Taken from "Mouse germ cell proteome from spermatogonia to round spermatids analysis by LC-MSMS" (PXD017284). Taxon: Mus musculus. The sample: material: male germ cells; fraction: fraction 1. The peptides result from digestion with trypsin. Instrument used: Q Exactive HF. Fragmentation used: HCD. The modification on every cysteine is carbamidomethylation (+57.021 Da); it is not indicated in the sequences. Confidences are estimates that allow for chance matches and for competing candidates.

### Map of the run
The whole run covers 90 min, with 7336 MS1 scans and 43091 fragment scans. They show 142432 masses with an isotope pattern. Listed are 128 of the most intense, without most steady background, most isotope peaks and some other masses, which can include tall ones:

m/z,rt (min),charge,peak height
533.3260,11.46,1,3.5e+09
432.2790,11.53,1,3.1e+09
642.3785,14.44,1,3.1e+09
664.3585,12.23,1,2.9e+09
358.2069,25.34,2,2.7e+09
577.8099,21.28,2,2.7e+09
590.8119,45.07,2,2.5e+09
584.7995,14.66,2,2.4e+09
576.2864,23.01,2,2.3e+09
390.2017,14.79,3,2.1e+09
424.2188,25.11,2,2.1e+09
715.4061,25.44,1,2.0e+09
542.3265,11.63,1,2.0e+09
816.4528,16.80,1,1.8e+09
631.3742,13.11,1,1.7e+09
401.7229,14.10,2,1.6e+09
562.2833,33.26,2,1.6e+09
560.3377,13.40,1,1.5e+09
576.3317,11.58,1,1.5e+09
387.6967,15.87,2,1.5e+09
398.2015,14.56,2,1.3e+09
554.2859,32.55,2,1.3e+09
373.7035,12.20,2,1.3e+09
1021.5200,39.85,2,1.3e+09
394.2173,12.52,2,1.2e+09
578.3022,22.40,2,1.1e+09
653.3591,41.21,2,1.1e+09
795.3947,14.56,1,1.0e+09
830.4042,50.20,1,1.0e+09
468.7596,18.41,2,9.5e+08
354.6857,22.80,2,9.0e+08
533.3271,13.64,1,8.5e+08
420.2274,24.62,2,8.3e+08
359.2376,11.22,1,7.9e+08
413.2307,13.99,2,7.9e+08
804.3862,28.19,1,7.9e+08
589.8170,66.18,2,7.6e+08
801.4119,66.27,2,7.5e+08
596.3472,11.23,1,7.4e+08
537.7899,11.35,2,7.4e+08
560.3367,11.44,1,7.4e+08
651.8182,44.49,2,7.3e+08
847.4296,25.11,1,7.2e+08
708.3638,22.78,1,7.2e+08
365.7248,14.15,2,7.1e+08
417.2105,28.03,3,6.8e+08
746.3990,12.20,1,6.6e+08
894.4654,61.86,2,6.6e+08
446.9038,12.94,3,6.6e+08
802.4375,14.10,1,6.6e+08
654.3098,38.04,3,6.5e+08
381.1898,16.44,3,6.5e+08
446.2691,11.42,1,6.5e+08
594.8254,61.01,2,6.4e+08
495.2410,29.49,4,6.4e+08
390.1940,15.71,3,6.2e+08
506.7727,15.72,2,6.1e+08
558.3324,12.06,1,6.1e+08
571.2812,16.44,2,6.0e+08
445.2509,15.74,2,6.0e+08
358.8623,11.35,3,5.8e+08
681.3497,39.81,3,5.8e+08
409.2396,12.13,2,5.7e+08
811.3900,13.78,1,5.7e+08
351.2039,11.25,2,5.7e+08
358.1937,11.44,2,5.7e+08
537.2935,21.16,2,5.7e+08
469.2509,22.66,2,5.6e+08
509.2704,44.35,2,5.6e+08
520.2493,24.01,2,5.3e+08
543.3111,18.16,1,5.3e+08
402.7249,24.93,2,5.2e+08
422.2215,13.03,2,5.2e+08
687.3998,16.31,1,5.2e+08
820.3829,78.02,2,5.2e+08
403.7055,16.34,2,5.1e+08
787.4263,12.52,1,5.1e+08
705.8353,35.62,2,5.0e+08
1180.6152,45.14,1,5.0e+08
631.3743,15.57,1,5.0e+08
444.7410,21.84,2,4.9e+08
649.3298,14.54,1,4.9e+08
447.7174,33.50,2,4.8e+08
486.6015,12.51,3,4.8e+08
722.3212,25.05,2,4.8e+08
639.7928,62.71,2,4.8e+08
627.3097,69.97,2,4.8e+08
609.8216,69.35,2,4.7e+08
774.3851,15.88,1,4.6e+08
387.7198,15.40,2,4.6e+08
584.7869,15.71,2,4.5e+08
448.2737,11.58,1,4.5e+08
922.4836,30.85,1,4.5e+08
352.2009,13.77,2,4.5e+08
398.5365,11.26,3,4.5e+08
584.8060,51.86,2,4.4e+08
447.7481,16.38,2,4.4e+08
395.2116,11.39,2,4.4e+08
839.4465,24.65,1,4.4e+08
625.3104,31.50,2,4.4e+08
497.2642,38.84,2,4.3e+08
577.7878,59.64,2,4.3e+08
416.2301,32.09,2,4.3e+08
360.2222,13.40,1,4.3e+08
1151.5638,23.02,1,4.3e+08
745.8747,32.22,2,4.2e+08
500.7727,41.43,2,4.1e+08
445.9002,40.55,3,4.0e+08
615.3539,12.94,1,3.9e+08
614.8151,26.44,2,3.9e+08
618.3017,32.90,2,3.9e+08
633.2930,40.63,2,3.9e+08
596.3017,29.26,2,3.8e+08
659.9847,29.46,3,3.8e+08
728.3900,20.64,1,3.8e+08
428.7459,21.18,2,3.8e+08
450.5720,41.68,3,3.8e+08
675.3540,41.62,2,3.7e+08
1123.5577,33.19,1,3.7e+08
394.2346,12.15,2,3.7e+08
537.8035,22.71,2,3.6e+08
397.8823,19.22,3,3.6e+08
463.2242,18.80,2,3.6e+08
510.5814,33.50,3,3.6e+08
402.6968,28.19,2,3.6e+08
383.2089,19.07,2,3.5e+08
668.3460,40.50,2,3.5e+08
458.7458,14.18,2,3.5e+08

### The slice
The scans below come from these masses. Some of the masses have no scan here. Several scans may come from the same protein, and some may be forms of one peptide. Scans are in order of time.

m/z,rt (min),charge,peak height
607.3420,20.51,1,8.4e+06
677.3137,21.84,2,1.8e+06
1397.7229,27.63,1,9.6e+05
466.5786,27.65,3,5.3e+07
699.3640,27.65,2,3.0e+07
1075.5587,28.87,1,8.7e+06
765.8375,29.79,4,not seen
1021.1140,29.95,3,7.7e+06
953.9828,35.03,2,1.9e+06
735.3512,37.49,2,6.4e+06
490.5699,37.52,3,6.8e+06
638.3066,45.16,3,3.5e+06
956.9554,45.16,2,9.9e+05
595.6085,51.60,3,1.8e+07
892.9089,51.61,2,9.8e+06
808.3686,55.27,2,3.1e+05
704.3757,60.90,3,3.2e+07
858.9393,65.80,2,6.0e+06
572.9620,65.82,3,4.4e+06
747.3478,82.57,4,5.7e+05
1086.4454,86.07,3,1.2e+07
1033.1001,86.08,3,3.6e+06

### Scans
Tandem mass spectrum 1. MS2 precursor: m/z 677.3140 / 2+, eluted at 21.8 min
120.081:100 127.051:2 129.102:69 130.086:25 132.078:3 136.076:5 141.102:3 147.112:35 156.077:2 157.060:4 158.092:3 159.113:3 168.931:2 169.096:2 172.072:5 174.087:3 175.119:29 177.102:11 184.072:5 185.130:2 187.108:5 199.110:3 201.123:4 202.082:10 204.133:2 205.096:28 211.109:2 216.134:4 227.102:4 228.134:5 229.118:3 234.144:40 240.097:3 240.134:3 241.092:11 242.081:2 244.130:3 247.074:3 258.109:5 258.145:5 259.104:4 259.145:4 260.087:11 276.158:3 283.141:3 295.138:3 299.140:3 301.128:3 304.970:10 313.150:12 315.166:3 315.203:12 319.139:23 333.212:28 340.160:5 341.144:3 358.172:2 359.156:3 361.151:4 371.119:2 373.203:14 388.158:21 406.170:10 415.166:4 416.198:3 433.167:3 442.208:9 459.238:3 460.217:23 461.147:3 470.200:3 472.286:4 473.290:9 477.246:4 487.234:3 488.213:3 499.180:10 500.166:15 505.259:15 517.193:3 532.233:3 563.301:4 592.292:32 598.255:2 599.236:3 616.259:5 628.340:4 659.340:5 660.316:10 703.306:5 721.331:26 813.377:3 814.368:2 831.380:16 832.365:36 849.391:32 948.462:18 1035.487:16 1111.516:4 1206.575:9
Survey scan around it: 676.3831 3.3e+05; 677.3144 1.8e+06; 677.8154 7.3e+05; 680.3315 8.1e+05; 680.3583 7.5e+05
Explained peaks: 147.11 y(1) +K, 234.14 y(2) +S, 333.21 y(3) +V, 505.26 y(5) +GD, 592.29 y(6) +S, 721.33 y(7) +E, 849.39 y(8) +Q, 948.46 y(9) +V, 1035.49 y(10) +S, 205.10 b(2) +FG, 319.14 b(3) +N, 406.17 b(4) +S, 129.10 y(1)-H2O, 130.09 y(1)-NH3, 216.13 y(2)-H2O, 315.20 y(3)-H2O, 831.38 y(8)-H2O, 832.37 y(8)-NH3, 416.20 y(8)-H2O++, 301.13 b(3)-H2O, 388.16 b(4)-H2O, 488.21 b(5)-NH3, 177.10 a(2), 159.11 int SV-CO, 169.10 int SV-H2O, 172.07 int GN, 174.09 int NS-CO, 184.07 int NS-H2O, 187.11 int SV, 202.08 int NS, 228.13 int VQ, 240.10 int QE-H2O, 241.09 int GNS-H2O, 258.11 int QE, 259.10 int GNS, 260.09 int SGD, 315.17 int SVQ, 358.17 int GNSV, 359.16 int SGDV, 120.08 Imm-F
Best match: FGNSVQESGDVSK - 0.99
From: Testis-expressed protein 15 (Tex15, F8VPN2)

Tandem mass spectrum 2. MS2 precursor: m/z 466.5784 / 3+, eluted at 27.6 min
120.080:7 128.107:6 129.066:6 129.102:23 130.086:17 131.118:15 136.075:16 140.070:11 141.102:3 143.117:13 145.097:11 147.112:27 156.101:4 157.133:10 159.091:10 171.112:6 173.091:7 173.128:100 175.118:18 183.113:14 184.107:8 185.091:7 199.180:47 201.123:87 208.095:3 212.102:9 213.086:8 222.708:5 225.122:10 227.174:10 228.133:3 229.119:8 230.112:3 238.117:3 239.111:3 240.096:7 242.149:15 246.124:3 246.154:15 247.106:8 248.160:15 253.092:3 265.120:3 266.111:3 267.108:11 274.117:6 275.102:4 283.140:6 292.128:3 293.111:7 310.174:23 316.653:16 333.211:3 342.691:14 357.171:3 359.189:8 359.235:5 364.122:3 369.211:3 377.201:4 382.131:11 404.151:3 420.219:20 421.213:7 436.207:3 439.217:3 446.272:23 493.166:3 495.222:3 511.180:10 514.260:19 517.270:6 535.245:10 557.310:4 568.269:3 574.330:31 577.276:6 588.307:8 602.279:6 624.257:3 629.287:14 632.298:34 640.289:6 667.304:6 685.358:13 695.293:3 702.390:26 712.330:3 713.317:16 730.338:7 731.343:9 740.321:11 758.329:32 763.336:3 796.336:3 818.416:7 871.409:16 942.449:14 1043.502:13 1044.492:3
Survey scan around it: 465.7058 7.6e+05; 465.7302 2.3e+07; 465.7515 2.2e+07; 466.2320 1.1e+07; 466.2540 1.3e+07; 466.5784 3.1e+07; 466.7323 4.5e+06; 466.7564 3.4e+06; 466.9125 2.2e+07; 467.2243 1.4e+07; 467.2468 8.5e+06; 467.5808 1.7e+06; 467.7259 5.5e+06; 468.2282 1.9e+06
Explained peaks: 147.11 y(1) +K, 248.16 y(2) +T, 377.20 y(3) +E, 514.26 y(4) +H, 629.29 y(5) +D, 758.33 y(6) +E, 871.41 y(7) +I, 436.21 y(7)++, 942.45 y(8) +A, 1043.50 y(9) +T, 227.17 b(2) +IL, 129.10 y(1)-H2O, 130.09 y(1)-NH3, 359.19 y(3)-H2O, 740.32 y(6)-H2O, 577.28 y(10)-H2O++, 199.18 a(2), 364.12 int EDH-H2O, 382.13 int EDH, 511.18 int EDHE
Best match: ILQTAIEDHETK - 0.99
From: X-linked lymphocyte-regulated protein 5C (Xlr5c, Q9JJR2)

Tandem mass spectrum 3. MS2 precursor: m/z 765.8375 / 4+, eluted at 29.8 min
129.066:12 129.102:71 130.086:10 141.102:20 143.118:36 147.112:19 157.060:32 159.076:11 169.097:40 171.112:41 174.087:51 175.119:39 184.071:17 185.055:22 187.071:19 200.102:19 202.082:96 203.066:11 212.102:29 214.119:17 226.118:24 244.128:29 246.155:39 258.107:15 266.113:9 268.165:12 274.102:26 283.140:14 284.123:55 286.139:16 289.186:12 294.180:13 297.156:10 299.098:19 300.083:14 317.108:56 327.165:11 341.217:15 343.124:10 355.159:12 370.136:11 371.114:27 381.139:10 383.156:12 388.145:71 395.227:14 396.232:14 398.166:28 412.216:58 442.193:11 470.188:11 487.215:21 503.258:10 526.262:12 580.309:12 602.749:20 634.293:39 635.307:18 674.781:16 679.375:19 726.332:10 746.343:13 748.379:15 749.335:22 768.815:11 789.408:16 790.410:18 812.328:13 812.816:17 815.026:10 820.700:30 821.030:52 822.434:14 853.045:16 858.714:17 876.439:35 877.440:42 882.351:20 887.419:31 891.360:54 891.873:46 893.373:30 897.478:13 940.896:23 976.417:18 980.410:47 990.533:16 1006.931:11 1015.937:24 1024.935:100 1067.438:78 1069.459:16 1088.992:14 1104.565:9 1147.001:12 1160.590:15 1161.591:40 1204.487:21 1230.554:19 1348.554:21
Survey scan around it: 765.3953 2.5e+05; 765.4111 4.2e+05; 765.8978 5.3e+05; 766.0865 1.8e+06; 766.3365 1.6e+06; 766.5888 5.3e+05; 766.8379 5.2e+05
Explained peaks: 175.12 y(1) +R, 246.16 y(2) +A, 503.26 y(4) +QE, 634.29 y(5) +M, 749.34 y(6) +D, 893.37 y(8) +GS, 980.41 y(9) +S, 1067.44 y(10) +S, 1204.49 y(11) +H, 602.75 y(11)++, 1348.55 y(13) +GS, 674.78 y(13)++, 768.82 y(15)++ +GM, 812.33 y(16)++ +S, 891.36 y(18)++ +GT, 940.90 y(19)++ +V, 976.42 y(20)++ +A, 1024.94 y(21)++ +P, 1088.99 y(22)++ +K, 726.33 y(22)+++, 1230.55 y(25)++ +PAD, 820.70 y(25)+++, 858.71 y(26)+++ +N, 202.08 b(2) +NS, 317.11 b(3) +D, 388.15 b(4) +A, 487.22 b(5) +V, 882.35 y(18)-H2O++, 1015.94 y(21)-H2O++, 184.07 b(2)-H2O, 185.06 b(2)-NH3, 299.10 b(3)-H2O, 300.08 b(3)-NH3, 370.14 b(4)-H2O, 371.11 b(4)-NH3, 470.19 b(5)-NH3, 174.09 a(2), 141.10 int PA-CO, 159.08 int GT, 169.10 int PA, 187.07 int DA, 203.07 int SD, 212.10 int NP, 214.12 int VN, 244.13 int DK, 258.11 int QE, 268.17 int PAV, 274.10 int SDA, 283.14 int NPA, 284.12 int PAD, 286.14 int DAV, 398.17 int NPAD, 412.22 int PADK, 580.31 int PADKPA, 821.03 y(25)+++ iso1
Best match: NSDAVNPADKPAVGTSGMGSHSSGSDMQEAR - 0.99
From: X-linked lymphocyte-regulated protein 5C (Xlr5c, Q9JJR2)
Likely also present: AVAQGNLSSADVQAAK [z=2] - 147.11 y(1), 171.11 b(2), 289.19 y(3), 789.41 y(8), 876.44 y(9), 1160.59 y(12)

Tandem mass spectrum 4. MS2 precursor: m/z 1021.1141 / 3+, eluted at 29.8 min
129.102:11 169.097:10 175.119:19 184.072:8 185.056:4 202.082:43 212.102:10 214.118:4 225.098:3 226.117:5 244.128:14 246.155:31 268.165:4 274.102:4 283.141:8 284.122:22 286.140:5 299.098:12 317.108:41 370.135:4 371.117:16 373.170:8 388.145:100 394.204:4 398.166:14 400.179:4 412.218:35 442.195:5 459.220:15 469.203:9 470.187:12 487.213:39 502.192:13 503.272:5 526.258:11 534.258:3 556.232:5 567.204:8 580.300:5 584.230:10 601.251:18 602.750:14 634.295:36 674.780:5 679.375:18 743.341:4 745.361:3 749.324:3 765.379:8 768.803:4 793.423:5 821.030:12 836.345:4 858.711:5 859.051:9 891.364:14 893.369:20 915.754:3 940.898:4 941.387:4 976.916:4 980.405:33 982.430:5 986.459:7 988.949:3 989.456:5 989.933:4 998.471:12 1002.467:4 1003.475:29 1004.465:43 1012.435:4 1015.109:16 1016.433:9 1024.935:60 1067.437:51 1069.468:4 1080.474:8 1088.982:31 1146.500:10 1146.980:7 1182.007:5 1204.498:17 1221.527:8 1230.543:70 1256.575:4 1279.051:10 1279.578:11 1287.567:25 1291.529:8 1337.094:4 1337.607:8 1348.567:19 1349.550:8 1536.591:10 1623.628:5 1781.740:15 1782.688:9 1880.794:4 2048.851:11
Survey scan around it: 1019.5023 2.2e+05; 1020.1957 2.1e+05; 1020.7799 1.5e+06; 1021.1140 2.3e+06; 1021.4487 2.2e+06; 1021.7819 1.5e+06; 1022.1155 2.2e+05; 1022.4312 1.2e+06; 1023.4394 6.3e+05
Explained peaks: 175.12 y(1) +R, 246.16 y(2) +A, 634.30 y(5) +MQE, 749.32 y(6) +D, 836.35 y(7) +S, 893.37 y(8) +G, 980.41 y(9) +S, 1067.44 y(10) +S, 1204.50 y(11) +H, 602.75 y(11)++, 1291.53 y(12) +S, 1348.57 y(13) +G, 674.78 y(13)++, 1536.59 y(15) +GM, 768.80 y(15)++, 1623.63 y(16) +S, 891.36 y(18)++ +GT, 1880.79 y(19) +V, 940.90 y(19)++, 2048.85 y(21) +PA, 1024.94 y(21)++, 1088.98 y(22)++ +K, 1146.50 y(23)++ +D, 1182.01 y(24)++ +A, 1230.54 y(25)++ +P, 1287.57 y(26)++ +N, 1337.09 y(27)++ +V, 202.08 b(2) +NS, 317.11 b(3) +D, 388.15 b(4) +A, 487.21 b(5) +V, 601.25 b(6) +N, 1016.43 y(21)-NH3++, 1080.47 y(22)-NH3++, 1221.53 y(25)-H2O++, 1279.05 y(26)-NH3++, 184.07 b(2)-H2O, 185.06 b(2)-NH3, 299.10 b(3)-H2O, 370.14 b(4)-H2O, 371.12 b(4)-NH3, 469.20 b(5)-H2O, 470.19 b(5)-NH3, 584.23 b(6)-NH3, 988.95 b(21)-NH3++, 459.22 a(5), 1015.11 p-NH3+++, 169.10 int PA, 212.10 int NP, 214.12 int VN, 225.10 int SH, 244.13 int DK, 268.17 int PAV, 274.10 int SDA, 283.14 int NPA, 284.12 int PAD, 286.14 int DAV, 373.17 int SDAV, 398.17 int NPAD, 400.18 int DAVN, 412.22 int PADK, 989.46 b(21)-NH3++ iso1, 1337.61 y(27)++ iso1
Best match: NSDAVNPADKPAVGTSGMGSHSSGSDMQEAR picked at isotope +1 - 0.99
From: X-linked lymphocyte-regulated protein 5C (Xlr5c, Q9JJR2)

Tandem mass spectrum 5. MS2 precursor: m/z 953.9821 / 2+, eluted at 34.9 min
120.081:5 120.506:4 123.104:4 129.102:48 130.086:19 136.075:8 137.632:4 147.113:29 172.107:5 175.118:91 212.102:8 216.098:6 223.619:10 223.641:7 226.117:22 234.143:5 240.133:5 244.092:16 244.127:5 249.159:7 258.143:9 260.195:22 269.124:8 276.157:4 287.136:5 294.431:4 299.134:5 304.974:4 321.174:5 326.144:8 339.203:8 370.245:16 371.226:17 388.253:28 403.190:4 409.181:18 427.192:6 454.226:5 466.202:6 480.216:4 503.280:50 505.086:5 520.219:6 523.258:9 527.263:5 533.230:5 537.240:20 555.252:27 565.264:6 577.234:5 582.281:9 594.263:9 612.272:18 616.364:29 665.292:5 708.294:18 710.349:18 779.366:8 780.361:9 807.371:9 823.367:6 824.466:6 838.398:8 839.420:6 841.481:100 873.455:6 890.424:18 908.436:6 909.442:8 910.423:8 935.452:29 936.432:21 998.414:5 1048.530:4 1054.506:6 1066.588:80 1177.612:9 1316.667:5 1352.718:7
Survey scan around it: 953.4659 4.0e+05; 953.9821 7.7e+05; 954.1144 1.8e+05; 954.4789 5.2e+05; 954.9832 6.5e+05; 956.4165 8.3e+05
Explained peaks: 147.11 y(1) +K, 260.20 y(2) +L, 388.25 y(3) +Q, 503.28 y(4) +N(+0.98), 616.36 y(5) +L, 841.48 y(7) +PQ, 1066.59 y(9) +PQ, 1352.72 y(12) +GTQ, 839.42 y(17)++, 287.14 b(4), 555.25 b(8), 612.27 b(9) +G, 129.10 y(1)-H2O, 130.09 y(1)-NH3, 370.25 y(3)-H2O, 371.23 y(3)-NH3, 824.47 y(7)-NH3, 1177.61 y(10)-NH3, 212.10 b(3)-H2O, 269.12 b(4)-H2O, 480.22 b(7)-H2O, 537.24 b(8)-H2O, 594.26 b(9)-H2O, 823.37 b(11)-H2O, 216.10 int SAG, 226.12 int QP, 244.09 int N(+0.98)Q, 326.14 int PGGGG, 339.20 int PQL, 427.19 int PGGGGT, 454.23 int PQLN(+0.98)
Best match: ASAGPGGGGTQPQPQLN(+0.98)QLK - 0.99
From: Probable ATP-dependent RNA helicase DDX6 (Ddx6, P54823)

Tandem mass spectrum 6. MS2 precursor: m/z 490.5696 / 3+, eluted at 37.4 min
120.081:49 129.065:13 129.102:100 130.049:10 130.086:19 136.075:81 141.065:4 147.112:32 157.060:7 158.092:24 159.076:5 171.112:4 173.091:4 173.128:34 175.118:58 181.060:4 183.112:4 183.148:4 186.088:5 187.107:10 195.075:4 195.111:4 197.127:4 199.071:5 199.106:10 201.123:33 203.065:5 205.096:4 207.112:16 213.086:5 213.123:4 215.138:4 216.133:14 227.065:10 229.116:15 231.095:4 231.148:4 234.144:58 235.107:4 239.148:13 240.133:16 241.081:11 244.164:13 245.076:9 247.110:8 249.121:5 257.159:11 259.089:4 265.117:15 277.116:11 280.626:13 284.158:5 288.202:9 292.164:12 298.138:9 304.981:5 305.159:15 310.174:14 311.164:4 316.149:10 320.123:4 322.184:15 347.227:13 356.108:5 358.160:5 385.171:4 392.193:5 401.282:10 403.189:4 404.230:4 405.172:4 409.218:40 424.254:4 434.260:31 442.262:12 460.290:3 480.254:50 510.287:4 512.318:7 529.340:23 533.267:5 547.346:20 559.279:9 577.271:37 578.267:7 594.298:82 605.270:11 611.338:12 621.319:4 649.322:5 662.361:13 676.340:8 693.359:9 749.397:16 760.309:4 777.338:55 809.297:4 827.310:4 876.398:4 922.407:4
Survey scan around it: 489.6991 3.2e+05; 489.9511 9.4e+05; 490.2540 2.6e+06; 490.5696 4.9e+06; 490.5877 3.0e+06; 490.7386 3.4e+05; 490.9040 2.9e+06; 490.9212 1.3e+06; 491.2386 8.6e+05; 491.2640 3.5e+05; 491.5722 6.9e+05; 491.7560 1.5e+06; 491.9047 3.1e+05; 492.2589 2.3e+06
Explained peaks: 175.12 y(1) +R, 322.18 y(2) +F, 409.22 y(3) +S, 480.25 y(4) +A, 594.30 y(5) +N, 693.36 y(6) +V, 257.16 b(2) +KQ, 404.23 b(3) +F, 533.27 b(4) +E, 777.34 b(6) +ED, 876.40 b(7) +V, 158.09 y(1)-NH3, 305.16 y(2)-NH3, 392.19 y(3)-NH3, 577.27 y(5)-NH3, 676.34 y(6)-NH3, 239.15 b(2)-H2O, 240.13 b(2)-NH3, 120.08 b(2)-H2O++, 760.31 b(6)-NH3, 405.17 int QFE
Best match: KQFEEDVNASFR - 0.99
From: X-linked lymphocyte-regulated protein 5C (Xlr5c, Q9JJR2)
Likely also present: YKVEEASDLSISK [z=3] - 147.11 y(1), 234.14 y(2), 292.16 b(2), 347.23 y(3), 434.26 y(4), 547.35 y(5), 749.40 y(7), 922.41 b(8)

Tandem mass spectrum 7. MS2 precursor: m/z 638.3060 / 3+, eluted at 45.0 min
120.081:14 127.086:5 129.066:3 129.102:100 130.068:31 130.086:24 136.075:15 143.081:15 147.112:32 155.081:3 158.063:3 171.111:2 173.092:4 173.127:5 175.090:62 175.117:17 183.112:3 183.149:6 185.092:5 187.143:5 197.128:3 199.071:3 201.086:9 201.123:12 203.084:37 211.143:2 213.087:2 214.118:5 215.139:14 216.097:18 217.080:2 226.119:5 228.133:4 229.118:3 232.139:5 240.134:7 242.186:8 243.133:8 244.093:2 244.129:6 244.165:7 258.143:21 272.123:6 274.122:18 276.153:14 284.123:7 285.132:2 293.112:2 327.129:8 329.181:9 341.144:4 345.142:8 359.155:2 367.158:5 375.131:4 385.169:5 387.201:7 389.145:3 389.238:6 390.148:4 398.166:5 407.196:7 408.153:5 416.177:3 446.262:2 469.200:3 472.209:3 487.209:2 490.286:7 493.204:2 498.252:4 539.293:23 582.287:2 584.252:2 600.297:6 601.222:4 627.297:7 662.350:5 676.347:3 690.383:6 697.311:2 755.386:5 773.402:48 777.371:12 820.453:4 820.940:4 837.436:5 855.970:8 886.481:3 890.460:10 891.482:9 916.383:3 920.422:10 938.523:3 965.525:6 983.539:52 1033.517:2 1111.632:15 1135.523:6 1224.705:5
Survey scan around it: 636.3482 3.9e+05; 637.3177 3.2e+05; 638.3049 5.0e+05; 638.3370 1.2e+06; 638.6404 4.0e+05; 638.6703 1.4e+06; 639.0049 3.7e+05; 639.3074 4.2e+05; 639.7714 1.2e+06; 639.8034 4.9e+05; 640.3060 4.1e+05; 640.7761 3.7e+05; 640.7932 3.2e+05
Explained peaks: 147.11 y(1) +K, 276.15 y(2) +E, 407.20 y(3) +M, 690.38 y(6) +GLL, 1135.52 y(11), 697.31 b(13)++, 129.10 y(1)-H2O, 130.09 y(1)-NH3, 258.14 y(2)-H2O, 130.07 y(2)-NH3++, 120.08 Imm-F
Best match: KMQDFKGDDGTGLLMEK - 0.90
From: X-linked lymphocyte-regulated protein 5C (Xlr5c, Q9JJR2)

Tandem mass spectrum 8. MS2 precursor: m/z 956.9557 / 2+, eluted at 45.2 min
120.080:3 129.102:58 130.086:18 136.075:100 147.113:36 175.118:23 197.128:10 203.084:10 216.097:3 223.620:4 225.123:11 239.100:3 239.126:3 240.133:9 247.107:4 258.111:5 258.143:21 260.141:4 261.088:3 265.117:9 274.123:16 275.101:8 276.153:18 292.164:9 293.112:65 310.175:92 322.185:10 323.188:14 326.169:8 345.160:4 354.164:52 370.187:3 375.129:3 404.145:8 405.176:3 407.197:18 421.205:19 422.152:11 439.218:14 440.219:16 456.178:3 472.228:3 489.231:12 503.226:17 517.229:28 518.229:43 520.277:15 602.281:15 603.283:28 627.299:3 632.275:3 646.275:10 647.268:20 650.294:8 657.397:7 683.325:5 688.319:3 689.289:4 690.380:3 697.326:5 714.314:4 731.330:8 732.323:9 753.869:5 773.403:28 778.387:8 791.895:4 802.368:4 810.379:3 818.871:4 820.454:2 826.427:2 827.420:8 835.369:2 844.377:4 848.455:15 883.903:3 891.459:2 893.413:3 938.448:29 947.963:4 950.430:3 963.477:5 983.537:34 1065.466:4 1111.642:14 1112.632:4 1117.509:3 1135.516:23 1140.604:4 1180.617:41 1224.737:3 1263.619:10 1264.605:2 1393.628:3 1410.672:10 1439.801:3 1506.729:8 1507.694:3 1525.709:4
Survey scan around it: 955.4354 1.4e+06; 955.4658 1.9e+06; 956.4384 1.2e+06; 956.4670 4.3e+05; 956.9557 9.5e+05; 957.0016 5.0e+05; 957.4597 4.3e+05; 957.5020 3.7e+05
The same neutral mass as scan 7, in a different charge state and at about the same time. The peaks in common include that scan's b(13)++, y(1), y(2), y(3), y(6) and y(11).
Explained peaks: 147.11 y(1) +K, 276.15 y(2) +E, 407.20 y(3) +M, 520.28 y(4) +L, 690.38 y(6) +GL, 848.46 y(8) +GT, 963.48 y(9) +D, 1135.52 y(11) +GD, 1263.62 y(12) +K, 1410.67 y(13) +F, 1525.71 y(14) +D, 260.14 b(2) +KM, 503.23 b(4) +QD, 650.29 b(5) +F, 778.39 b(6) +K, 950.43 b(8) +GD, 1065.47 b(9) +D, 1393.63 b(13), 697.33 b(13)++, 1506.73 b(14) +L, 753.87 b(14)++, 883.90 b(16)++ +ME, 129.10 y(1)-H2O, 130.09 y(1)-NH3, 258.14 y(2)-H2O, 773.40 y(7)-H2O, 1117.51 y(11)-H2O, 1507.69 y(14)-H2O, 818.87 y(15)-NH3++, 370.19 b(3)-H2O, 632.28 b(5)-H2O, 688.32 b(13)-H2O++, 810.38 b(15)-H2O++, 947.96 p-H2O++, 216.10 int GTG, 375.13 int MQD, 120.08 Imm-F
Best match: KMQDFKGDDGTGLLMEK - 0.99
From: X-linked lymphocyte-regulated protein 5C (Xlr5c, Q9JJR2)

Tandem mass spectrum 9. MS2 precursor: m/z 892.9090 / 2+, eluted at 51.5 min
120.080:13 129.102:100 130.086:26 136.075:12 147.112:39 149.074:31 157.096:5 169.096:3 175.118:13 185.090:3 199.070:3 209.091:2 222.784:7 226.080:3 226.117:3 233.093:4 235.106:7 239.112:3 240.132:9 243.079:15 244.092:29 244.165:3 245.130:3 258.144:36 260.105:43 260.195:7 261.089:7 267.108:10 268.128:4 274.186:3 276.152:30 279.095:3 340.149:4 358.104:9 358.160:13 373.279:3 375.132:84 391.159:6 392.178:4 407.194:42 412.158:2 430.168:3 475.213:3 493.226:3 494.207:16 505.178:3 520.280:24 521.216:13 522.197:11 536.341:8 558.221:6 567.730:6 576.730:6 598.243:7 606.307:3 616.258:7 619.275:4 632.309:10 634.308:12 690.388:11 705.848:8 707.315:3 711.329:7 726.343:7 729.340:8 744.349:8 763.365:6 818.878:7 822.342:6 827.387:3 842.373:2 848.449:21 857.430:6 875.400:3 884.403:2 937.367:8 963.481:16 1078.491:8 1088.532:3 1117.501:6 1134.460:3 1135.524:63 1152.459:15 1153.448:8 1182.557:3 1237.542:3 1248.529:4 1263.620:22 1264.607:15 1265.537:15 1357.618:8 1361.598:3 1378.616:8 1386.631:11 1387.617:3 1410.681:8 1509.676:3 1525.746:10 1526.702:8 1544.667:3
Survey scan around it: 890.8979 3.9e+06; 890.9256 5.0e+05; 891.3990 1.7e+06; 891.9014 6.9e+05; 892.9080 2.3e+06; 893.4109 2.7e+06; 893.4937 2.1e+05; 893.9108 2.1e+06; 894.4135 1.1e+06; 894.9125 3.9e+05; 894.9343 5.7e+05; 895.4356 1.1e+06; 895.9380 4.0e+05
Against scan 7, this peptide measures about 128.09 Da lighter. Recurring here: that scan's y(1), y(2), y(3), y(6) and y(11).
Explained peaks: 147.11 y(1) +K, 276.15 y(2) +E, 407.19 y(3) +M, 520.28 y(4) +L, 690.39 y(6) +GL, 848.45 y(8) +GT, 963.48 y(9) +D, 1078.49 y(10) +D, 1135.52 y(11) +G, 1263.62 y(12) +K, 632.31 y(12)++, 1410.68 y(13) +F, 705.85 y(13)++, 763.37 y(14)++ +D, 827.39 y(15)++ +Q, 260.11 b(2) +MQ, 375.13 b(3) +D, 522.20 b(4) +F, 707.32 b(6) +KG, 822.34 b(7) +D, 937.37 b(8) +D, 1152.46 b(11) +GTG, 576.73 b(11)++, 1265.54 b(12) +L, 1378.62 b(13) +L, 1509.68 b(14) +M, 129.10 y(1)-H2O, 130.09 y(1)-NH3, 258.14 y(2)-H2O, 1117.50 y(11)-H2O, 818.88 y(15)-NH3++, 243.08 b(2)-NH3, 358.10 b(3)-NH3, 505.18 b(4)-NH3, 1134.46 b(11)-H2O, 567.73 b(11)-H2O++, 1248.53 b(12)-NH3, 1361.60 b(13)-NH3, 494.21 a(4), 1237.54 a(12), 884.40 p-NH3++, 233.09 int ME-CO, 244.09 int QD, 245.13 int LM, 261.09 int ME, 391.16 int QDF, 120.08 Imm-F
Best match: MQDFKGDDGTGLLMEK - 0.99
From: X-linked lymphocyte-regulated protein 5C (Xlr5c, Q9JJR2)

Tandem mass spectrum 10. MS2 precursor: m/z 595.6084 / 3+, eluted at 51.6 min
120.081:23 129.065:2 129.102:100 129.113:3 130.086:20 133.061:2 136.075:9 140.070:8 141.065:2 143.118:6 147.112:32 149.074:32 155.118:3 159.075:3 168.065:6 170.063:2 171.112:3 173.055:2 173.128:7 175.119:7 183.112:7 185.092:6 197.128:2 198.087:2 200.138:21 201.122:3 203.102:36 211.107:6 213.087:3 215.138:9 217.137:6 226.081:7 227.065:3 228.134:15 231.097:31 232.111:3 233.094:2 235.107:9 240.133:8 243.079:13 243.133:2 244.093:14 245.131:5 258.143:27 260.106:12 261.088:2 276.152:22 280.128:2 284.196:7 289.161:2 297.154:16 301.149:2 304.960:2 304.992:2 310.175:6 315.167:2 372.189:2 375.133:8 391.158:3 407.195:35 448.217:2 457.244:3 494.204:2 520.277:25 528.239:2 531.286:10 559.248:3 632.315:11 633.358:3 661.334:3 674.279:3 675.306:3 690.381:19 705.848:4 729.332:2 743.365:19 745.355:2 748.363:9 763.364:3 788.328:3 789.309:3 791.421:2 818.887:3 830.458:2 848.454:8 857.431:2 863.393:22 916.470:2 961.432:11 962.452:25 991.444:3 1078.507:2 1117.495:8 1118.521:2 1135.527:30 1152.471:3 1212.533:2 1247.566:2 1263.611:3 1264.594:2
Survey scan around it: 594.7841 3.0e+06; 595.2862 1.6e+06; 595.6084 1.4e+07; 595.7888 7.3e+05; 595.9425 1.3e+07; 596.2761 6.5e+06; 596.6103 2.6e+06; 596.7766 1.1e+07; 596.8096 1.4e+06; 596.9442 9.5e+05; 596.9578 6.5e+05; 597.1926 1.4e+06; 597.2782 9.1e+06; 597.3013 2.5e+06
Same neutral mass as scan 9, at another charge and at about the same time. Shared peaks include scan 9's y(6), y(8), y(10), y(11), y(12), y(12)++, y(13)++ and y(14)++.
Explained peaks: 147.11 y(1) +K, 276.15 y(2) +E, 407.20 y(3) +M, 520.28 y(4) +L, 633.36 y(5) +L, 690.38 y(6) +G, 848.45 y(8) +GT, 1078.51 y(10) +DD, 1135.53 y(11) +G, 1263.61 y(12) +K, 632.32 y(12)++, 705.85 y(13)++ +F, 763.36 y(14)++ +D, 260.11 b(2) +MQ, 375.13 b(3) +D, 1152.47 b(11), 129.10 y(1)-H2O, 130.09 y(1)-NH3, 258.14 y(2)-H2O, 818.89 y(15)-NH3++, 243.08 b(2)-NH3, 232.11 a(2), 284.20 int GLL, 301.15 int KGD, 391.16 int QDF, 448.22 int DFKG, 120.08 Imm-F
Best match: MQDFKGDDGTGLLMEK - 0.99
From: X-linked lymphocyte-regulated protein 5C (Xlr5c, Q9JJR2)

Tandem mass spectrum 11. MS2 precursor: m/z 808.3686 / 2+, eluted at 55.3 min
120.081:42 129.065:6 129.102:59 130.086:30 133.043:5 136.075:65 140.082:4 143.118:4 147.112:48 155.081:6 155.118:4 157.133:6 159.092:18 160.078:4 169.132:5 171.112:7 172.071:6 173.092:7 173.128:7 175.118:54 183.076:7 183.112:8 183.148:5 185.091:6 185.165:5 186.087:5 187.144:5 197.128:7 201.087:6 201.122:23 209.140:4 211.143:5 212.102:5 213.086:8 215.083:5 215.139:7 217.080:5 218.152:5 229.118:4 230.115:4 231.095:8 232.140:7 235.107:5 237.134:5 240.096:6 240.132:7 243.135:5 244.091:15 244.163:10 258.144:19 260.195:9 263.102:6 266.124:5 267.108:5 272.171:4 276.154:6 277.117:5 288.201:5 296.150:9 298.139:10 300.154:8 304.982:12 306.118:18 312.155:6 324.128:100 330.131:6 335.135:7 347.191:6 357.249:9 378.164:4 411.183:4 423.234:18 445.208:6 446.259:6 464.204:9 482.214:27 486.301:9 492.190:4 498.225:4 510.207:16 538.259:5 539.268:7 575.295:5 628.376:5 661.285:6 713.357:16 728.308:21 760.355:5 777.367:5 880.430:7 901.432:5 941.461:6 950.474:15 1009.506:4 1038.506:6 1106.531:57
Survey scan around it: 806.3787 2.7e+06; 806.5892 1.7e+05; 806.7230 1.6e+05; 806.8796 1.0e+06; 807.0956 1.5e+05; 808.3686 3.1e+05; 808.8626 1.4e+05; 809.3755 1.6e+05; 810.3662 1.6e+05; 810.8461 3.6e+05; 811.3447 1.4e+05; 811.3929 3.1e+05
Explained peaks: 147.11 y(1) +K, 276.15 y(2) +E, 347.19 y(3) +A, 446.26 y(4) +V, 575.30 y(5) +E, 880.43 y(8) +AFS, 1106.53 y(10) +PE, 324.13 b(3) +EGH, 510.21 b(4) +W, 129.10 y(1)-H2O, 130.09 y(1)-NH3, 258.14 y(2)-H2O, 306.12 b(3)-H2O, 482.21 a(4), 298.14 int PEA, 300.15 int EVA, 445.21 int PEAF, 120.08 Imm-F, 159.09 Imm-W
Best match: EGHWPEAFSEVAEK - 0.99
From: Probable RNA-binding protein EIF1AD (Eif1ad, Q3THJ3)

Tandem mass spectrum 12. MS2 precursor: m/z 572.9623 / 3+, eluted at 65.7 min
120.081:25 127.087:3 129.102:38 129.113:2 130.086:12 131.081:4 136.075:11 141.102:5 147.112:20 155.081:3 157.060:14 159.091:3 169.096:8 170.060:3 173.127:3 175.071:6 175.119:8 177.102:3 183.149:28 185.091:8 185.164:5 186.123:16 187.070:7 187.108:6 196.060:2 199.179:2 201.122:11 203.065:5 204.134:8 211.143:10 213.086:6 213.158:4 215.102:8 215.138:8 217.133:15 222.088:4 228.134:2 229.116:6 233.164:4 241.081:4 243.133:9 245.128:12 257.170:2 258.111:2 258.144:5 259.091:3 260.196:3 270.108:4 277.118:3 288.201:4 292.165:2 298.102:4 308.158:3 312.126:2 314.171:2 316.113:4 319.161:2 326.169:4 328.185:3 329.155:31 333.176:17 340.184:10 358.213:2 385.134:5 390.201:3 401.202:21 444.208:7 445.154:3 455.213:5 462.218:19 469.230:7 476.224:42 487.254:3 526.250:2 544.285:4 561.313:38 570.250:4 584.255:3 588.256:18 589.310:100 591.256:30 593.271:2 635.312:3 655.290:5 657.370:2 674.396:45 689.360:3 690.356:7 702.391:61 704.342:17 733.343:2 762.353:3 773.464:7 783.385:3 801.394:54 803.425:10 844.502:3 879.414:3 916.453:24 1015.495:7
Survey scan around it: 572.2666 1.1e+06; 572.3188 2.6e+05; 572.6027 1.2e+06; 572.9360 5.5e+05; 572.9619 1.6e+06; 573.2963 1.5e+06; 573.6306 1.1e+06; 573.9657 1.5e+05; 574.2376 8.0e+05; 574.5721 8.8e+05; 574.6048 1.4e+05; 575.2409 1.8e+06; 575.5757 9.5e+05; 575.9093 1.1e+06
Explained peaks: 147.11 y(1) +K, 333.18 y(3) +GE, 462.22 y(4) +E, 591.26 y(5) +E, 704.34 y(6) +I, 801.39 y(7) +P, 401.20 y(7)++, 1015.50 y(9) +VD, 329.16 b(3) +RGD, 476.22 b(4) +F, 589.31 b(5) +L, 702.39 b(6) +I, 129.10 y(1)-H2O, 130.09 y(1)-NH3, 258.14 y(2)-H2O, 444.21 y(4)-H2O, 783.39 y(7)-H2O, 312.13 b(3)-NH3, 129.11 a(1), 561.31 a(5), 674.40 a(6), 183.15 int PI-CO, 185.09 int DP-CO, 185.16 int IV-CO, 187.07 int EG, 187.11 int VD-CO, 211.14 int PI, 213.09 int DP, 213.16 int IV, 215.10 int VD, 215.14 int IE-CO, 241.08 int EE-H2O, 243.13 int IE, 259.09 int EE, 298.10 int EEG-H2O, 316.11 int EEG, 326.17 int DPI, 328.19 int IVD, 340.18 int PIE, 445.15 int EEGE, 455.21 int DPIE, 469.23 int PIEE, 526.25 int PIEEG, 655.29 int PIEEGE, 120.08 Imm-F
Best match: RGDFLIVDPIEEGEK - 0.99
From: Probable RNA-binding protein EIF1AD (Eif1ad, Q3THJ3)

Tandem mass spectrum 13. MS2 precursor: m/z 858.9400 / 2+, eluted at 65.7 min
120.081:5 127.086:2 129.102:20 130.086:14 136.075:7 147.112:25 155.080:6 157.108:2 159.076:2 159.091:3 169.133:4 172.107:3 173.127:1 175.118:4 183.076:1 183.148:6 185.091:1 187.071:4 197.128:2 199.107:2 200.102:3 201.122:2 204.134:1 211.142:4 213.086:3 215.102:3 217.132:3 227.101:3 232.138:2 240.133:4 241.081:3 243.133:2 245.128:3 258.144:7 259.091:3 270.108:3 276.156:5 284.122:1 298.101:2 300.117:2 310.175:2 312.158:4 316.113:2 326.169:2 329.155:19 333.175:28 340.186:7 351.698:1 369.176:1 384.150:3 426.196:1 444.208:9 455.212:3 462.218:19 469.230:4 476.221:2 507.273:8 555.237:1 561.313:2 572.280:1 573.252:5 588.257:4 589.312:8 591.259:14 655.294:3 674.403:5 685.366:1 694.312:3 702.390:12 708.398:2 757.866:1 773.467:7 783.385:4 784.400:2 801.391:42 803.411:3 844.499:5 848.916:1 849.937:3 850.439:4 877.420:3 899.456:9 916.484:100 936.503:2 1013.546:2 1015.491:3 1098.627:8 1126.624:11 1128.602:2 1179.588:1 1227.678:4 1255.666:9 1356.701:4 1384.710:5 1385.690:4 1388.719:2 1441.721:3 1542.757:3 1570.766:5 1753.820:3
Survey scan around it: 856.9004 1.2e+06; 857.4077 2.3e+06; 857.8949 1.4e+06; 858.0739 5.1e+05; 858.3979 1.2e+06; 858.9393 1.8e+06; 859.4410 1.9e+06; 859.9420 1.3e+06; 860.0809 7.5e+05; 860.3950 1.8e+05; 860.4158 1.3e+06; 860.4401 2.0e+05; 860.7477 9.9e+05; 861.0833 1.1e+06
Same neutral mass as scan 12, in a different charge state and at about the same time. The peaks in common include scan 12's b(5), b(6), y(1), y(3), y(4), y(5), y(7) and y(9).
Explained peaks: 147.11 y(1) +K, 276.16 y(2) +E, 333.18 y(3) +G, 462.22 y(4) +E, 591.26 y(5) +E, 801.39 y(7) +PI, 1015.49 y(9) +VD, 1388.72 y(12) +FLI, 329.16 b(3) +RGD, 476.22 b(4) +F, 589.31 b(5) +L, 702.39 b(6) +I, 916.48 b(8) +VD, 1013.55 b(9) +P, 507.27 b(9)++, 1126.62 b(10) +I, 1255.67 b(11) +E, 1384.71 b(12) +E, 1441.72 b(13) +G, 1570.77 b(14) +E, 129.10 y(1)-H2O, 130.09 y(1)-NH3, 258.14 y(2)-H2O, 444.21 y(4)-H2O, 573.25 y(5)-H2O, 783.39 y(7)-H2O, 1542.76 y(14)-H2O, 572.28 b(5)-NH3, 685.37 b(6)-NH3, 899.46 b(8)-NH3, 561.31 a(5), 1098.63 a(10), 1356.70 a(12), 849.94 p-H2O++, 159.08 int EG-CO, 183.15 int PI-CO, 185.09 int DP-CO, 187.07 int EG, 211.14 int PI, 213.09 int DP, 215.10 int VD, 241.08 int EE-H2O, 243.13 int IE, 259.09 int EE, 298.10 int EEG-H2O, 316.11 int EEG, 326.17 int DPI, 340.19 int PIE, 455.21 int DPIE, 469.23 int PIEE, 655.29 int PIEEGE, 120.08 Imm-F, 850.44 p-H2O++ iso1
Best match: RGDFLIVDPIEEGEK - 0.99
From: Probable RNA-binding protein EIF1AD (Eif1ad, Q3THJ3)

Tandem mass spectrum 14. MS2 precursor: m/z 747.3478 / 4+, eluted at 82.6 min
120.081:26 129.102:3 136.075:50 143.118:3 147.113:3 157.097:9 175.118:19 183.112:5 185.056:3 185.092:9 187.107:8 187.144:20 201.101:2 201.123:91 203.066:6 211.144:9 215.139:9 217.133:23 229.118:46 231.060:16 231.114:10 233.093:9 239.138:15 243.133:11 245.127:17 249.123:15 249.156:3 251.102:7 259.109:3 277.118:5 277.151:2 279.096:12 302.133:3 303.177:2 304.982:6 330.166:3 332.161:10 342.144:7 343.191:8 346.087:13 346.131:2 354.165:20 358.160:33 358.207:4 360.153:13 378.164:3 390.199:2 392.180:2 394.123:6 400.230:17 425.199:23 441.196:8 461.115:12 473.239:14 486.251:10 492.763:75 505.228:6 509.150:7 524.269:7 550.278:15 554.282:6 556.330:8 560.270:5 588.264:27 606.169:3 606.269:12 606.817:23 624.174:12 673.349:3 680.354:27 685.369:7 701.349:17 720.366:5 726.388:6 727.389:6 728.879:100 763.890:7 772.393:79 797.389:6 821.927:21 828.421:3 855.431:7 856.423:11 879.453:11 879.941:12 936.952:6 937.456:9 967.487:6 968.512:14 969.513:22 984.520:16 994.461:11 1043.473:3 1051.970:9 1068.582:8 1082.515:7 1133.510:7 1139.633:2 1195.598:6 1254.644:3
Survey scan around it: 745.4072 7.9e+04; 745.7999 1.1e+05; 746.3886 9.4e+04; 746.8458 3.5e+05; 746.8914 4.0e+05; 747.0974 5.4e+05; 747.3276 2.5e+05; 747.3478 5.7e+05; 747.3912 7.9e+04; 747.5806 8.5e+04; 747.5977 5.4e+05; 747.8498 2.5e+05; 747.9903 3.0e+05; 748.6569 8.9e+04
Explained peaks: 175.12 y(1) +R, 303.18 y(2) +Q, 400.23 y(3) +P, 556.33 y(4) +R, 685.37 y(5) +E, 343.19 y(5)++, 984.52 y(8) +GLE, 492.76 y(8)++, 550.28 y(9)++ +D, 606.82 y(10)++ +L, 680.35 y(11)++ +F, 728.88 y(12)++ +P, 486.25 y(12)+++, 772.39 y(13)++ +S, 821.93 y(14)++ +V, 936.95 y(16)++ +DD, 994.46 y(17)++ +D, 1051.97 y(18)++ +D, 1133.51 y(19)++ +Y, 229.12 b(2) +DL, 358.16 b(3) +E, 505.23 b(4) +F, 606.27 b(5) +T, 797.39 y(6)-NH3, 967.49 y(8)-NH3, 1082.52 y(9)-NH3, 1195.60 y(10)-NH3, 720.37 y(12)-NH3++, 763.89 y(13)-NH3++, 1043.47 y(18)-NH3++, 588.26 b(5)-H2O, 701.35 b(6)-H2O, 201.12 a(2), 330.17 a(3), 157.10 int SP-CO, 185.09 int SP, 187.11 int VS, 187.14 int TI-CO, 203.07 int DD-CO, 215.14 int TI, 217.13 int PF-CO, 231.06 int DD, 231.11 int FT-H2O, 243.13 int LE, 245.13 int PF, 249.12 int FT, 251.10 int YD-CO, 259.11 int EF-H2O, 277.12 int EF, 277.15 int IY, 279.10 int YD, 302.13 int DVS, 332.16 int SPF, 346.09 int DDD, 360.15 int EFT-H2O, 378.16 int EFT, 390.20 int LEF, 392.18 int IYD, 394.12 int YDD, 461.12 int DDDD, 473.24 int PFLD, 509.15 int YDDD, 120.08 Imm-F, 136.08 Imm-Y, 937.46 y(16)++ iso1
Best match: DLEFTIYDDDDVSPFLDGLEERPQR picked at isotope +2 - 0.99
From: Proteasome subunit alpha type-1 (Psma1, Q9R1P4)

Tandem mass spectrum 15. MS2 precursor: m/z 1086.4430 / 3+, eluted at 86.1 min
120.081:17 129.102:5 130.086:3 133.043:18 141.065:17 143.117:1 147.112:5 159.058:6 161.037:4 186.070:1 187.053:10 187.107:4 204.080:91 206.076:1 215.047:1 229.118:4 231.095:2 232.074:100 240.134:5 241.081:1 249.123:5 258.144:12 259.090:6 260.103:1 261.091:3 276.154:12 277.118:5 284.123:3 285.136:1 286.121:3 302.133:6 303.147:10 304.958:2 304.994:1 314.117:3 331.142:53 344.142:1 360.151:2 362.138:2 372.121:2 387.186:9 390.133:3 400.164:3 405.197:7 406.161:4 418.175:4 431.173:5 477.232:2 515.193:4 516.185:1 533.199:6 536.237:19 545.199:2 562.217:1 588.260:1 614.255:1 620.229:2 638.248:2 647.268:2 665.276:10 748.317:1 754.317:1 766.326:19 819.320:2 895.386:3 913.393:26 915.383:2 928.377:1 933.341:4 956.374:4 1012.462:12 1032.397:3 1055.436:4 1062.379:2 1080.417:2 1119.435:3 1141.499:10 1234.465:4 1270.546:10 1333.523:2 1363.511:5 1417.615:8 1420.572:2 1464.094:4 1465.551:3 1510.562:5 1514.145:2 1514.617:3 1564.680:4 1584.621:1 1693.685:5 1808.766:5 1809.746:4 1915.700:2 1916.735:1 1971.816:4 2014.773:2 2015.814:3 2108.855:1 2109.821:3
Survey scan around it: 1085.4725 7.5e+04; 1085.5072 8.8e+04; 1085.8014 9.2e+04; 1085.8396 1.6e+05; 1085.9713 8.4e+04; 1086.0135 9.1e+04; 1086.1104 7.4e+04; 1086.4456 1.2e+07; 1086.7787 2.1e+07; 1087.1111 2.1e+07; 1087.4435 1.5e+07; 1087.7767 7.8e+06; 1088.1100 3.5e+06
Explained peaks: 147.11 y(1) +K, 276.15 y(2) +E, 405.20 y(3) +E, 536.24 y(4) +M, 665.28 y(5) +E, 766.33 y(6) +T, 913.39 y(7) +F, 1012.46 y(8) +V, 1141.50 y(9) +E, 1270.55 y(10) +E, 1417.62 y(11) +F, 1564.68 y(12) +F, 1808.77 y(14) +DE, 1971.82 y(15) +Y, 2108.86 y(16) +H, 1420.57 y(22)++, 1464.09 y(23)++ +S, 232.07 b(2) +CA, 331.14 b(3) +V, 418.18 b(4) +S, 533.20 b(5) +D, 129.10 y(1)-H2O, 130.09 y(1)-NH3, 258.14 y(2)-H2O, 387.19 y(3)-H2O, 647.27 y(5)-H2O, 748.32 y(6)-H2O, 895.39 y(7)-H2O, 400.16 b(4)-H2O, 515.19 b(5)-H2O, 614.26 b(6)-H2O, 133.04 a(1), 204.08 a(2), 303.15 a(3), 187.11 int VS, 229.12 int VE, 231.10 int TE, 241.08 int EE-H2O, 249.12 int FT, 259.09 int EE, 261.09 int EM, 277.12 int EF, 284.12 int VSD-H2O, 302.13 int VSD, 344.14 int DVE, 362.14 int TEM, 372.12 int EME-H2O, 390.13 int EME, 406.16 int FEE, 431.17 int SDVE, 477.23 int EVFT, 545.20 int EHYD, 120.08 Imm-F
Best match: CAVSDVEMQEHYDEFFEEVFTEMEEK - 0.99
From: Splicing factor U2AF 35 kDa subunit (U2af1, Q9D883)

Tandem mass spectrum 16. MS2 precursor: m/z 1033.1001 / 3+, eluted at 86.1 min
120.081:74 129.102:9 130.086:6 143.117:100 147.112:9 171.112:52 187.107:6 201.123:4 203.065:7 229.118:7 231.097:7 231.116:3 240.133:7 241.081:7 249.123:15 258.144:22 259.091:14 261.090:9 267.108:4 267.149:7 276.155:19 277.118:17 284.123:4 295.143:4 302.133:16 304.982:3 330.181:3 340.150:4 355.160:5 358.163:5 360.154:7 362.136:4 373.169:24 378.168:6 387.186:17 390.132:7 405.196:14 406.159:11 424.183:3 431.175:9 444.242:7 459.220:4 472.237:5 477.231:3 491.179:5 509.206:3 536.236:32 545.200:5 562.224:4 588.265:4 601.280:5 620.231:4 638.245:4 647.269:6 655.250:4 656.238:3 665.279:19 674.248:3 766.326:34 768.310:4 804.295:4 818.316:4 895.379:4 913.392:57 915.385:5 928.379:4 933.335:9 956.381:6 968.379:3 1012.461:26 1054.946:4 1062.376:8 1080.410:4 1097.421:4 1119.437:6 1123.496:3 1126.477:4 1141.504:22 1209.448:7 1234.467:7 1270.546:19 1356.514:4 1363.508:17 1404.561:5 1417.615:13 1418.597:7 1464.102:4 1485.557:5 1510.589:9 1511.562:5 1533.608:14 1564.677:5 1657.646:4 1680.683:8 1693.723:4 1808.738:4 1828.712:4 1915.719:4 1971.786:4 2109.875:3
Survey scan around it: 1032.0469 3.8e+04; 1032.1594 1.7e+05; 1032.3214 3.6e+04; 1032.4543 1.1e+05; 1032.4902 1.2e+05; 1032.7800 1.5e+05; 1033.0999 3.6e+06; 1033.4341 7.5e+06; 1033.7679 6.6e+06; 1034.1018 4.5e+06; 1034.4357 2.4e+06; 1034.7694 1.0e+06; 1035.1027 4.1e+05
Relative to scan 15, the neutral mass is about 160.03 Da lighter. The peaks in common include that scan's y(7), y(8), y(9), y(10), y(11), y(12), y(14) and y(23)++. Shifted by that mass: scan 15's b(3) to 171.11 (b(2) here), b(4) to 258.14 (b(3) here), b(5) to 373.17 (b(4) here).
Explained peaks: 147.11 y(1) +K, 276.16 y(2) +E, 405.20 y(3) +E, 536.24 y(4) +M, 665.28 y(5) +E, 766.33 y(6) +T, 913.39 y(7) +F, 1012.46 y(8) +V, 1141.50 y(9) +E, 1270.55 y(10) +E, 1417.62 y(11) +F, 1564.68 y(12) +F, 1693.72 y(13) +E, 1808.74 y(14) +D, 1054.95 y(16)++ +HY, 1464.10 y(23)++, 171.11 b(2) +AV, 258.14 b(3) +S, 373.17 b(4) +D, 472.24 b(5) +V, 601.28 b(6) +E, 1126.48 b(10), 1404.56 b(12) +YD, 1533.61 b(13) +E, 1680.68 b(14) +F, 129.10 y(1)-H2O, 130.09 y(1)-NH3, 387.19 y(3)-H2O, 647.27 y(5)-H2O, 895.38 y(7)-H2O, 1123.50 y(9)-H2O, 240.13 b(3)-H2O, 355.16 b(4)-H2O, 143.12 a(2), 444.24 a(5), 187.11 int VS, 201.12 int VE-CO, 203.07 int SD, 229.12 int VE, 231.10 int TE, 241.08 int EE-H2O, 249.12 int FT, 259.09 int EE, 261.09 int EM, 267.11 int EH, 267.15 int FF-CO, 277.12 int EF, 284.12 int VSD-H2O, 295.14 int FF, 302.13 int VSD, 360.15 int VEM, 362.14 int TEM, 390.13 int EME, 406.16 int FEE, 424.18 int EFF, 431.18 int SDVE, 477.23 int EVFT, 491.18 int TEME, 509.21 int FTEM, 545.20 int EHYD, 120.08 Imm-F
Best match: AVSDVEMQEHYDEFFEEVFTEMEEK - 0.99
From: Splicing factor U2AF 35 kDa subunit (U2af1, Q9D883)

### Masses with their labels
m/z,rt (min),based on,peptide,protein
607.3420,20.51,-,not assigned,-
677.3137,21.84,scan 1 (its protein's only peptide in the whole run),FGNSVQESGDVSK,Tex15 (rests on one peptide)
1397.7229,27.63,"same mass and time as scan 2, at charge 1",ILQTAIEDHETK,Xlr5c
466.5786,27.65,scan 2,ILQTAIEDHETK,Xlr5c
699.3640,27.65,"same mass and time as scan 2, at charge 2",ILQTAIEDHETK,Xlr5c
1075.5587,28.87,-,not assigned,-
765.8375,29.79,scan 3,NSDAVNPADKPAVGTSGMGSHSSGSDMQEAR,Xlr5c
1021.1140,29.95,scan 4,NSDAVNPADKPAVGTSGMGSHSSGSDMQEAR picked at isotope +1,Xlr5c
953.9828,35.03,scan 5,ASAGPGGGGTQPQPQLN(+0.98)QLK,Ddx6
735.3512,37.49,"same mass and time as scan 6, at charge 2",KQFEEDVNASFR,Xlr5c
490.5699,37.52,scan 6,KQFEEDVNASFR,Xlr5c
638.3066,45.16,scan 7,KMQDFKGDDGTGLLMEK,Xlr5c
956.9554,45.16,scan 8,KMQDFKGDDGTGLLMEK,Xlr5c
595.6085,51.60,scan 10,MQDFKGDDGTGLLMEK,Xlr5c
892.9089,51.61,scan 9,MQDFKGDDGTGLLMEK,Xlr5c
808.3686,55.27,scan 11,EGHWPEAFSEVAEK,Eif1ad
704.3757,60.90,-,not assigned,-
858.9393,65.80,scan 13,RGDFLIVDPIEEGEK,Eif1ad
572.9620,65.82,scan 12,RGDFLIVDPIEEGEK,Eif1ad
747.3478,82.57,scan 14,DLEFTIYDDDDVSPFLDGLEERPQR picked at isotope +2,Psma1
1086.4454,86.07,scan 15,CAVSDVEMQEHYDEFFEEVFTEMEEK,U2af1
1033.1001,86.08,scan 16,AVSDVEMQEHYDEFFEEVFTEMEEK,U2af1

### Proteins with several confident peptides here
- Scans 2, 3, 4, 6, 7, 8, 9 and 10: 5 peptides of X-linked lymphocyte-regulated protein 5C (Xlr5c, Q9JJR2). These scans cover residues 29-59, 65-81, 83-94 and 153-164 of its 179 residues.
- Scans 11, 12 and 13: 2 peptides of Probable RNA-binding protein EIF1AD (Eif1ad, Q3THJ3). These scans cover residues 65-79 and 99-112 of its 170 residues.
- Scans 15 and 16: 2 peptides of Splicing factor U2AF 35 kDa subunit (U2af1, Q9D883). These scans cover residues 67-92 of its 239 residues.